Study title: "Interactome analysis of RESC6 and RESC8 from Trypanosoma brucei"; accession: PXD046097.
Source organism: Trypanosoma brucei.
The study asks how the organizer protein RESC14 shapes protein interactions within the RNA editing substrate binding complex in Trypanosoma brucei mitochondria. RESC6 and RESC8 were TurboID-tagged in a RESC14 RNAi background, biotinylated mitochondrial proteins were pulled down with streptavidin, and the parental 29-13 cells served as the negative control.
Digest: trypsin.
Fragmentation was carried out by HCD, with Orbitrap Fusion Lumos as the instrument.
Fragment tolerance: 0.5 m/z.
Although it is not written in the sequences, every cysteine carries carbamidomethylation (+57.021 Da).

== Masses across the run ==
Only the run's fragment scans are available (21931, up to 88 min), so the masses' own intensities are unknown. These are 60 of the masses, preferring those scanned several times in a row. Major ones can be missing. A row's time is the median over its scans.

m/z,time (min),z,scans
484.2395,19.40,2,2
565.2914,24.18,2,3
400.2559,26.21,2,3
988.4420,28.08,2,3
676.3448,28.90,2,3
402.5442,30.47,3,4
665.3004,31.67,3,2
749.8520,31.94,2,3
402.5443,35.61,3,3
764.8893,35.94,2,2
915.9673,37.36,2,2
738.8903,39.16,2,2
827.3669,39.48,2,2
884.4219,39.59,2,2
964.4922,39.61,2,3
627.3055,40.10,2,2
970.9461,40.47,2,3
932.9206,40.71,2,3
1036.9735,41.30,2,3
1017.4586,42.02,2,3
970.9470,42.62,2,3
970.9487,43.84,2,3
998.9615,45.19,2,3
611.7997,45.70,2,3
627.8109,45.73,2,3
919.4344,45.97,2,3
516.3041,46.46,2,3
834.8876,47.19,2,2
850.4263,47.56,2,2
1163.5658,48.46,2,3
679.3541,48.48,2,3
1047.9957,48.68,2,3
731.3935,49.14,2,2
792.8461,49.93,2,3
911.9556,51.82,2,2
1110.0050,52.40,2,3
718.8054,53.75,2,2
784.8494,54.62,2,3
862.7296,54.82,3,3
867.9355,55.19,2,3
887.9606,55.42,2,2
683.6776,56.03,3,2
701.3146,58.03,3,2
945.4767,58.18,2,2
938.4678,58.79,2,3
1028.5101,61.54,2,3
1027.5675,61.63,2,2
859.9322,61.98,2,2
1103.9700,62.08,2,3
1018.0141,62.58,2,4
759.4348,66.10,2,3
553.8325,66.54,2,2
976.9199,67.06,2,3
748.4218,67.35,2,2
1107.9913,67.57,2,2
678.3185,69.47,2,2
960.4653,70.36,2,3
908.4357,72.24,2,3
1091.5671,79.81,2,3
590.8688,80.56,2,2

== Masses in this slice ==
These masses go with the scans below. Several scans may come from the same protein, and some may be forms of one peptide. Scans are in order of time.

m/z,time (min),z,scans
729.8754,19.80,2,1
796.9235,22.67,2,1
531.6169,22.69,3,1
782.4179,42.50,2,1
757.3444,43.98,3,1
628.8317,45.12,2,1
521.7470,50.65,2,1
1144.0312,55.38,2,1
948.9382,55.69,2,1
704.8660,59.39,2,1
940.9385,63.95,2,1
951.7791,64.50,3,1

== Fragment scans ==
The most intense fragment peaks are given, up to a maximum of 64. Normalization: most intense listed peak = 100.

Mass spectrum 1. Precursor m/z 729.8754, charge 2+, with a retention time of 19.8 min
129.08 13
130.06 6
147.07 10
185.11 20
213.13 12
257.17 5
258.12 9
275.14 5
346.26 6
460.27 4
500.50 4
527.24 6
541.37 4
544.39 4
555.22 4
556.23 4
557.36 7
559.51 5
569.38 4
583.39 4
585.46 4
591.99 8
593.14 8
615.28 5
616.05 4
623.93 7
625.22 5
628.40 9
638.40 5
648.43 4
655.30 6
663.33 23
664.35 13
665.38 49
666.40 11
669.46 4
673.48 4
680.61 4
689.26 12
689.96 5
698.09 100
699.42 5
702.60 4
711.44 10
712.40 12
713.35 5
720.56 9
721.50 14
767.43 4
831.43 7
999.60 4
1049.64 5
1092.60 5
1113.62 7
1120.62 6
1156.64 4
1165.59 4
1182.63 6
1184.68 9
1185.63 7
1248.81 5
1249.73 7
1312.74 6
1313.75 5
Proposed sequence: LVEM[Oxidation]GREPANAQK
Probability: 99%
From: DUF2779 domain-containing protein (Tb11.02.4660, Q384Y7)
Peak labels: {"129.08": "y1-H2O", "147.07": "y1", "185.11": "a2", "213.13": "b2", "257.17": "y2-H2O", "258.12": "y2-NH3", "275.14": "y2", "346.26": "y3", "460.27": "y4", "559.51": "y10++", "623.93": "y11++", "628.40": "y6", "673.48": "y12++", "720.56": "prec-H2O++", "831.43": "b7", "999.60": "b9", "1113.62": "b10", "1156.64": "a11", "1184.68": "b11", "1185.63": "b11 iso1", "1312.74": "b12", "1313.75": "b12 iso1"}

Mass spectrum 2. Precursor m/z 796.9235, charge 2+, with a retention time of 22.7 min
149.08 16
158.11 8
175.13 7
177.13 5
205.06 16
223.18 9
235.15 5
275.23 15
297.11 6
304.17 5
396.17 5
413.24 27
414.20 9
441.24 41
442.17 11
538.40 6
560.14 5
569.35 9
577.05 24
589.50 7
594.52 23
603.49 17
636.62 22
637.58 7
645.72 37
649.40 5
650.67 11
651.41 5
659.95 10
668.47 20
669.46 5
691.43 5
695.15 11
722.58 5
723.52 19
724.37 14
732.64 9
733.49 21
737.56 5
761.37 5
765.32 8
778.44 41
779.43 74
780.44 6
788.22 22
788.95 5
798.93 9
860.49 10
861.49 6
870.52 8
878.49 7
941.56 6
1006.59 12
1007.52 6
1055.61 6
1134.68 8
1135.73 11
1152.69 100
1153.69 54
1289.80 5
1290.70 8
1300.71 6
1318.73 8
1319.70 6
Proposed sequence: GFVHPNAHGSNSLKK
Probability: 99%
From: DUF2779 domain-containing protein (Tb11.02.4660, Q384Y7)
Peak labels: {"177.13": "a2", "205.06": "b2", "275.23": "y2", "304.17": "b3", "413.24": "a4", "441.24": "b4", "442.17": "b4 iso1", "538.40": "b5", "577.05": "y11++", "589.50": "y5", "603.49": "b12++", "636.62": "y12-H2O++", "645.72": "y12++", "659.95": "b13++", "695.15": "y13++", "723.52": "b7", "733.49": "y7", "788.22": "prec-H2O++", "860.49": "b8", "861.49": "b8 iso1", "870.52": "y8", "941.56": "y9", "1055.61": "y10", "1134.68": "y11-H2O", "1152.69": "y11", "1153.69": "y11 iso1", "1289.80": "y12", "1290.70": "a13", "1300.71": "b13-H2O", "1318.73": "b13", "1319.70": "b13 iso1"}

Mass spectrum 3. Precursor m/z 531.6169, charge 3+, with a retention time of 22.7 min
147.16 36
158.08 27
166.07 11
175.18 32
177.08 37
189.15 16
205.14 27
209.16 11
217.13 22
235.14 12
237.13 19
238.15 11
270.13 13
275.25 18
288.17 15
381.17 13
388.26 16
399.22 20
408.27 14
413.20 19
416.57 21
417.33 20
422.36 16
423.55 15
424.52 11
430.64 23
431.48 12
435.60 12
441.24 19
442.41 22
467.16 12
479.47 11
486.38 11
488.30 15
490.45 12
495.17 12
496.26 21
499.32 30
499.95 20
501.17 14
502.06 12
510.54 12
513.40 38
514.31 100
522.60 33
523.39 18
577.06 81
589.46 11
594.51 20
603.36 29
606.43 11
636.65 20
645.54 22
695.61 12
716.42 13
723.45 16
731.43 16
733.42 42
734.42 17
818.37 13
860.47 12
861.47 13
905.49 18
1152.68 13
The same neutral mass as scan 2, in a different charge state and at about the same time. Shared peaks include that scan's b8, b12++, y2, y5, y7, y11, y11++ and y12++.
Proposed sequence: GFVHPNAHGSNSLKK
Probability: 99%
From: DUF2779 domain-containing protein (Tb11.02.4660, Q384Y7)
Peak labels: {"147.16": "y1", "177.08": "a2", "205.14": "b2", "275.25": "y2", "388.26": "y3", "430.64": "b8++ or y12+++", "441.24": "b4", "577.06": "y11++", "589.46": "y5", "594.51": "b12-H2O++", "603.36": "b12++", "645.54": "y12++", "723.45": "b7", "733.42": "y7", "734.42": "y7 iso1", "860.47": "b8", "1152.68": "y11"}

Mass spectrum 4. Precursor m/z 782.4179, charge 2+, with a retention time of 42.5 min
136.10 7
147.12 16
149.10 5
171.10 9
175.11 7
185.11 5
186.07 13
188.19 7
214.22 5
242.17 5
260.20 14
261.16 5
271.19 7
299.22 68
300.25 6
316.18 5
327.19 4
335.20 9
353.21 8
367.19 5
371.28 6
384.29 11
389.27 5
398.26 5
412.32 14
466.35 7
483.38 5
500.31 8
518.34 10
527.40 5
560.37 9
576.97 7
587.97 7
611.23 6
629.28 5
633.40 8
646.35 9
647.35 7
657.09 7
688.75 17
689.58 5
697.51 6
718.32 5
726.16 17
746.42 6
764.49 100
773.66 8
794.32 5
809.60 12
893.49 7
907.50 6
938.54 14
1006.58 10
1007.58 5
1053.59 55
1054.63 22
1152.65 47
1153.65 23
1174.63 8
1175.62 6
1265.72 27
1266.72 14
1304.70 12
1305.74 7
Proposed sequence: LGQLVDEYKEEIK
Probability: 99%
From: DUF2779 domain-containing protein (Tb11.02.4660, Q384Y7)
Peak labels: {"136.10": "Imm-Y", "147.12": "y1", "171.10": "b2", "242.17": "y2-H2O", "260.20": "y2", "271.19": "a3", "299.22": "b3", "371.28": "y3-H2O", "384.29": "a4", "389.27": "y3", "412.32": "b4", "483.38": "a5", "500.31": "y4-H2O", "518.34": "y4", "527.40": "y8++", "576.97": "y9++", "633.40": "y10++", "646.35": "y5", "697.51": "y11++", "726.16": "y12++", "773.66": "prec-H2O++", "809.60": "y6", "938.54": "y7", "1053.59": "y8", "1054.63": "y8 iso1", "1152.65": "y9", "1153.65": "y9 iso1", "1175.62": "b10", "1265.72": "y10", "1266.72": "y10 iso1", "1304.70": "b11", "1305.74": "b11 iso1"}

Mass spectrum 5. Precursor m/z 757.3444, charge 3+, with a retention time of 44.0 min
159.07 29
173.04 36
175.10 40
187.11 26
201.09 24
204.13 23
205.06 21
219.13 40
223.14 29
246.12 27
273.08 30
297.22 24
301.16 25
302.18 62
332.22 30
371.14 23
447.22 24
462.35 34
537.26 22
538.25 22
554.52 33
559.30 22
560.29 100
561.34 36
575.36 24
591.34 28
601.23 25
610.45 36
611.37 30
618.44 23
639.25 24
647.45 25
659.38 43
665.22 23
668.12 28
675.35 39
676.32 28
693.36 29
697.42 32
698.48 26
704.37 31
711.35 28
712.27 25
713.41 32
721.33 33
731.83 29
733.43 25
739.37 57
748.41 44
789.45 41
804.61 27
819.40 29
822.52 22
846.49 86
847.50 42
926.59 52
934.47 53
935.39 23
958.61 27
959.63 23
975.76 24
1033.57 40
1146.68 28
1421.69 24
Proposed sequence: ATFVDEGESGMLVDDQEDKGK
Probability: 99%
From: DUF2779 domain-containing protein (Tb11.02.4660, Q384Y7)
Peak labels: {"173.04": "b2", "187.11": "y2-NH3", "204.13": "y2", "302.18": "b3-H2O", "332.22": "y3", "447.22": "y4", "559.30": "y5-NH3", "610.45": "b12-H2O++", "639.25": "y11++", "668.12": "y12++", "704.37": "y6", "711.35": "y13++", "804.61": "y15++", "819.40": "y7", "926.59": "y17++", "934.47": "y8", "935.39": "y8 iso1", "975.76": "y18++", "1033.57": "y9", "1146.68": "y10", "1421.69": "y13"}

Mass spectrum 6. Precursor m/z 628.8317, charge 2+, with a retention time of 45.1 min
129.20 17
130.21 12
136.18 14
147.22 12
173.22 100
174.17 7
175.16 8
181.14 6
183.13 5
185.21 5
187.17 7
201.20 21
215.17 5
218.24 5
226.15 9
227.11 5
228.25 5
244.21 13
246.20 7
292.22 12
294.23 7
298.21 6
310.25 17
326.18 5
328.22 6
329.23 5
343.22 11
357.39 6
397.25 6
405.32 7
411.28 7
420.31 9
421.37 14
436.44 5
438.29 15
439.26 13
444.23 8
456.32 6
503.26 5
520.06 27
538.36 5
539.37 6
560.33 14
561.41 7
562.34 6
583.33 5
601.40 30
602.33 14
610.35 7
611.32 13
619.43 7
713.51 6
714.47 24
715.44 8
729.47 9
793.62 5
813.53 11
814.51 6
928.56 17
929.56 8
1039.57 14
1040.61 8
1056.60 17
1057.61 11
Proposed sequence: TVQDVLYQYK
Probability: 99%
From: DUF2779 domain-containing protein (Tb11.02.4660, Q384Y7)
Peak labels: {"129.20": "y1-H2O", "136.18": "Imm-Y", "147.22": "y1", "173.22": "a2", "183.13": "b2-H2O", "201.20": "b2", "292.22": "y2-H2O", "310.25": "y2", "329.23": "b3", "420.31": "y3-H2O", "421.37": "y3-NH3", "438.29": "y3", "444.23": "b4", "520.06": "y8-H2O++", "583.33": "y4-H2O", "601.40": "y4", "602.33": "y4 iso1", "714.47": "y5", "715.44": "y5 iso1", "813.53": "y6", "814.51": "y6 iso1", "928.56": "y7", "1039.57": "y8-NH3", "1040.61": "y8-NH3 iso1", "1056.60": "y8", "1057.61": "y8 iso1"}

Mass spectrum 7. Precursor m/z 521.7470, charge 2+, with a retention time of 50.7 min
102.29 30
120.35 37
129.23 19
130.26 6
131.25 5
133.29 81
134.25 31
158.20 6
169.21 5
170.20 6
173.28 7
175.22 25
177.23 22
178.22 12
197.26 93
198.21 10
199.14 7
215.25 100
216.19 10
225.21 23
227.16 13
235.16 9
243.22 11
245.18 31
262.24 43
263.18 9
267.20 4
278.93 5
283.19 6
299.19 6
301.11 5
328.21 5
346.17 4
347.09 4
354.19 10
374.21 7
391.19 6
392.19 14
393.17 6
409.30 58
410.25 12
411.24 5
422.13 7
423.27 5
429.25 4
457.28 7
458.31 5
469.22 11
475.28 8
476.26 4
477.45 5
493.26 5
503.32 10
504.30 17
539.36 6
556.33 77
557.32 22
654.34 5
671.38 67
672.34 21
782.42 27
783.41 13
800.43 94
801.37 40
Proposed sequence: EIEDFFSR
Probability: 99%
From: DUF2779 domain-containing protein (Tb11.02.4660, Q384Y7)
Peak labels: {"158.20": "y1-NH3", "175.22": "y1", "215.25": "a2", "225.21": "b2-H2O", "243.22": "b2", "245.18": "y2-NH3", "262.24": "y2", "354.19": "b3-H2O", "409.30": "y3", "410.25": "y3 iso1", "457.28": "y7++", "469.22": "b4-H2O", "539.36": "y4-NH3", "556.33": "y4", "557.32": "y4 iso1", "654.34": "y5-NH3", "671.38": "y5", "672.34": "y5 iso1", "782.42": "y6-H2O", "800.43": "y6", "801.37": "y6 iso1"}

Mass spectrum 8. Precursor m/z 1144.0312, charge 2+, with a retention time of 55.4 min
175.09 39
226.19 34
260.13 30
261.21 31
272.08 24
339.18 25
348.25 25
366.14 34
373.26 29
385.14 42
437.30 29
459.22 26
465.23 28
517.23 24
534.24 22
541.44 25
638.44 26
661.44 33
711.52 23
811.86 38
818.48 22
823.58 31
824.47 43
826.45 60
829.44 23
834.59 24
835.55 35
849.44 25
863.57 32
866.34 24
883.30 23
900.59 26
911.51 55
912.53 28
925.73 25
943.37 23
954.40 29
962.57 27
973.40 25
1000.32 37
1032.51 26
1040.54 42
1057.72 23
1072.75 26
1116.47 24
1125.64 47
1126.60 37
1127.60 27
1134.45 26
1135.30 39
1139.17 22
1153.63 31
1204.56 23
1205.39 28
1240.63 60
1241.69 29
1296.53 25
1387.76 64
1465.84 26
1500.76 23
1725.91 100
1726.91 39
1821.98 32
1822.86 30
Proposed sequence: DGTNSSPQLFSIESYETQQR
Probability: 99%
From: Uncharacterized protein (Tb10.389.0290, Q388T0)
Peak labels: {"175.09": "y1", "534.24": "a6", "661.44": "y5", "824.47": "y6", "863.57": "y14++", "883.30": "b9-NH3", "900.59": "b9", "911.51": "y7", "912.53": "y7 iso1", "1040.54": "y8", "1116.47": "b11-H2O", "1134.45": "b11", "1135.30": "prec-H2O++", "1153.63": "y9", "1240.63": "y10", "1241.69": "y10 iso1", "1387.76": "y11", "1500.76": "y12", "1725.91": "y14", "1726.91": "y14 iso1"}

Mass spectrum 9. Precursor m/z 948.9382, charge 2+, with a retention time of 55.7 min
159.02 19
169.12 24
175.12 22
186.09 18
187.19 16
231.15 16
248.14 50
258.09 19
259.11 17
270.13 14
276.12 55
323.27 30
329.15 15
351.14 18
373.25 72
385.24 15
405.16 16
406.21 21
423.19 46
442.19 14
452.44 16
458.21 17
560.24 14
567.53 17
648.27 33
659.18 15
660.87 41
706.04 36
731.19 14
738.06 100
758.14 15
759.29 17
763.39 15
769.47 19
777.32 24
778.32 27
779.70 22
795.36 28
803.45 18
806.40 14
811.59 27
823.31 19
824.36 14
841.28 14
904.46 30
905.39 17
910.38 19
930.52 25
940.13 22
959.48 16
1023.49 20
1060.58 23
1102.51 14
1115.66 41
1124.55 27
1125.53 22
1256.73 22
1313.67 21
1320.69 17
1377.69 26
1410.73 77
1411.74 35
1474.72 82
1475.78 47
Proposed sequence: QFFPGPVTLM[Oxidation]DCDPTR
Probability: 98%
From: DUF2779 domain-containing protein (Tb11.02.4660, Q384Y7)
Peak labels: {"175.12": "y1", "248.14": "a2", "258.09": "b2-H2O", "276.12": "y2 or b2", "373.25": "y3", "405.16": "b3-H2O", "406.21": "b3-NH3", "423.19": "b3", "560.24": "b5-NH3", "648.27": "y5", "660.87": "y11++", "738.06": "y13++", "763.39": "y6", "811.59": "y14++", "910.38": "y7", "940.13": "prec-H2O++", "1023.49": "y8", "1124.55": "y9", "1125.53": "y9 iso1", "1320.69": "y11", "1377.69": "y12", "1474.72": "y13", "1475.78": "y13 iso1"}

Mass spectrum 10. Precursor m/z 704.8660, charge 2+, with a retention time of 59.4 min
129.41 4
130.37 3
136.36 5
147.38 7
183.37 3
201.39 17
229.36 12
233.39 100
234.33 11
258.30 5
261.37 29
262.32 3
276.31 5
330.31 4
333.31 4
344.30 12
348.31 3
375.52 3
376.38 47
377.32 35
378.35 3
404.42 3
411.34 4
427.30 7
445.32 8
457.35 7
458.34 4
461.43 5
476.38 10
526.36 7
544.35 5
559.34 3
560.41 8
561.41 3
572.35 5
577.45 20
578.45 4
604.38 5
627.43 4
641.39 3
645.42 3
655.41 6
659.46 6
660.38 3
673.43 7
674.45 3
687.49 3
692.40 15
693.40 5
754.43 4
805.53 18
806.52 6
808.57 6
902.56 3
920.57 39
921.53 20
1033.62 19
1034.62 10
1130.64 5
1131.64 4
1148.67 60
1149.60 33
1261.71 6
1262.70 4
Proposed sequence: FLDIDLDTVTEK
Probability: 99%
From: DUF2779 domain-containing protein (Tb11.02.4660, Q384Y7)
Peak labels: {"233.39": "a2", "258.30": "y2-H2O", "261.37": "b2", "276.31": "y2", "348.31": "a3", "376.38": "b3", "377.32": "y3", "378.35": "y3 iso1", "461.43": "a4", "476.38": "y4", "559.34": "y5-H2O", "560.41": "y5-NH3", "561.41": "y5-NH3 iso1", "577.45": "y5", "578.45": "y5 iso1", "604.38": "b5", "692.40": "y6", "693.40": "y6 iso1", "805.53": "y7", "806.52": "y7 iso1", "902.56": "y8-H2O", "920.57": "y8", "921.53": "y8 iso1", "1033.62": "y9", "1034.62": "y9 iso1", "1130.64": "y10-H2O", "1148.67": "y10", "1149.60": "y10 iso1", "1261.71": "y11", "1262.70": "b11"}

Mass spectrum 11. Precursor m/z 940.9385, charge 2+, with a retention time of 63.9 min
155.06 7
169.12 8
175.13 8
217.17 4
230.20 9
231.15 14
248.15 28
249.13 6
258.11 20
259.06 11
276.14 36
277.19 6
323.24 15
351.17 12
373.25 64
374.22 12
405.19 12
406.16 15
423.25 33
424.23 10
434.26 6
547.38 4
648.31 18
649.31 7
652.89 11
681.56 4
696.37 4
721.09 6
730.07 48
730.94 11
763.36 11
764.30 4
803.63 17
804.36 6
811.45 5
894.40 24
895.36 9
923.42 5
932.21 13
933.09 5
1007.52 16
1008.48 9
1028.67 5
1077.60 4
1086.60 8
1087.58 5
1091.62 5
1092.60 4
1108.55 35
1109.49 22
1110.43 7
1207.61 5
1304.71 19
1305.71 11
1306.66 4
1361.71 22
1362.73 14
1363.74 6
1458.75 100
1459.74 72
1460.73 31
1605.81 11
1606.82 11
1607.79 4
Compared with scan 9, the neutral mass is about 16.00 Da lighter. Recurring here: that scan's b3, y1, y3, y5 and y6. Shifted by that mass, divided by the ion's charge: scan 9's y7 to 894.40, y8 to 1007.52, y9 to 1108.55, y11 to 1304.71, y11++ to 652.89.
Proposed sequence: QFFPGPVTLMDCDPTR
Probability: 98%
From: DUF2779 domain-containing protein (Tb11.02.4660, Q384Y7)
Peak labels: {"175.13": "y1", "248.15": "a2", "258.11": "b2-H2O or y2-H2O", "276.14": "b2 or y2", "373.25": "y3", "374.22": "y3 iso1", "405.19": "b3-H2O", "406.16": "b3-NH3", "423.25": "b3", "424.23": "b3 iso1", "648.31": "y5", "649.31": "y5 iso1", "652.89": "y11++", "681.56": "y12++", "721.09": "y13-H2O++", "730.07": "y13++", "763.36": "y6", "764.30": "y6 iso1", "803.63": "y14++", "894.40": "y7", "895.36": "y7 iso1", "932.21": "prec-H2O++", "1007.52": "y8", "1008.48": "y8 iso1", "1091.62": "y9-NH3", "1108.55": "y9", "1109.49": "y9 iso1", "1207.61": "y10", "1304.71": "y11", "1305.71": "y11 iso1", "1361.71": "y12", "1362.73": "y12 iso1", "1458.75": "y13", "1459.74": "y13 iso1", "1605.81": "y14", "1606.82": "y14 iso1"}

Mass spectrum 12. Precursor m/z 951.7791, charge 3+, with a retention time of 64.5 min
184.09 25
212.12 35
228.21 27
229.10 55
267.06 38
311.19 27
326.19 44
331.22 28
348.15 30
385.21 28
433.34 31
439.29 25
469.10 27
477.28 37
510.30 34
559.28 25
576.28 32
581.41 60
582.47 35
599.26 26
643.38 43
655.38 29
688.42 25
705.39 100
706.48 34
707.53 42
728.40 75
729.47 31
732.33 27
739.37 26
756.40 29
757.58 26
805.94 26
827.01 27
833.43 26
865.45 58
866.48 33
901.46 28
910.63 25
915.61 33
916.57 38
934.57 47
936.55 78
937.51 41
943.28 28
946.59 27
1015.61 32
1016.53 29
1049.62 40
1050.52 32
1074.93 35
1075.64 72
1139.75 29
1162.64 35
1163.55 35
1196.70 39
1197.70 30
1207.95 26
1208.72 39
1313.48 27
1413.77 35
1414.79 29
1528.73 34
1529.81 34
Proposed sequence: NNPLHEPVNFYDGCFIAHFASFEK
Probability: 99%
From: DUF2779 domain-containing protein (Tb11.02.4660, Q384Y7)
Peak labels: {"212.12": "b2-NH3 or y3++", "229.10": "b2", "326.19": "b3", "433.34": "y7++", "439.29": "b4", "469.10": "y8++", "510.30": "y4", "559.28": "b5-NH3", "576.28": "b5", "581.41": "y5", "688.42": "b6-NH3", "705.39": "b6", "706.48": "b6 iso1", "707.53": "y12++", "728.40": "y6", "729.47": "y6 iso1", "805.94": "y20+++", "865.45": "y7", "866.48": "y7 iso1", "901.46": "b8", "936.55": "y8", "937.51": "y8 iso1", "1015.61": "b9", "1049.62": "y9", "1050.52": "y9 iso1", "1074.93": "y18++", "1139.75": "y19++", "1162.64": "b10", "1196.70": "y10", "1197.70": "y10 iso1", "1313.48": "y22++", "1413.77": "y12", "1414.79": "y12 iso1", "1528.73": "y13", "1529.81": "y13 iso1"}

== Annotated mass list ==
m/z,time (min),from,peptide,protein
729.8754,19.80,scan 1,LVEM[Oxidation]GREPANAQK,DUF2779 domain-containing protein (Q384Y7)
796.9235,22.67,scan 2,GFVHPNAHGSNSLKK,DUF2779 domain-containing protein (Q384Y7)
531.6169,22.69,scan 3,GFVHPNAHGSNSLKK,DUF2779 domain-containing protein (Q384Y7)
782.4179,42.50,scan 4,LGQLVDEYKEEIK,DUF2779 domain-containing protein (Q384Y7)
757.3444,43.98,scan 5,ATFVDEGESGMLVDDQEDKGK,DUF2779 domain-containing protein (Q384Y7)
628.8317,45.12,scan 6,TVQDVLYQYK,DUF2779 domain-containing protein (Q384Y7)
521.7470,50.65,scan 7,EIEDFFSR,DUF2779 domain-containing protein (Q384Y7)
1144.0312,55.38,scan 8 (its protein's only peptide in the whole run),DGTNSSPQLFSIESYETQQR,Uncharacterized protein (Q388T0) (rests on one peptide)
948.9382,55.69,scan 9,QFFPGPVTLM[Oxidation]DCDPTR,DUF2779 domain-containing protein (Q384Y7)
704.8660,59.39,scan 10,FLDIDLDTVTEK,DUF2779 domain-containing protein (Q384Y7)
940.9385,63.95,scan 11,QFFPGPVTLMDCDPTR,DUF2779 domain-containing protein (Q384Y7)
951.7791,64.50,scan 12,NNPLHEPVNFYDGCFIAHFASFEK,DUF2779 domain-containing protein (Q384Y7)

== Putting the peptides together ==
- Scans 1, 2, 3, 4, 5, 6, 7, 9, 10, 11 and 12: 9 peptides of DUF2779 domain-containing protein (Tb11.02.4660, Q384Y7). These scans cover residues 277-288, 317-332, 431-443, 457-477, 568-577, 605-612, 744-767, 773-785 and 799-813 of its 967 residues.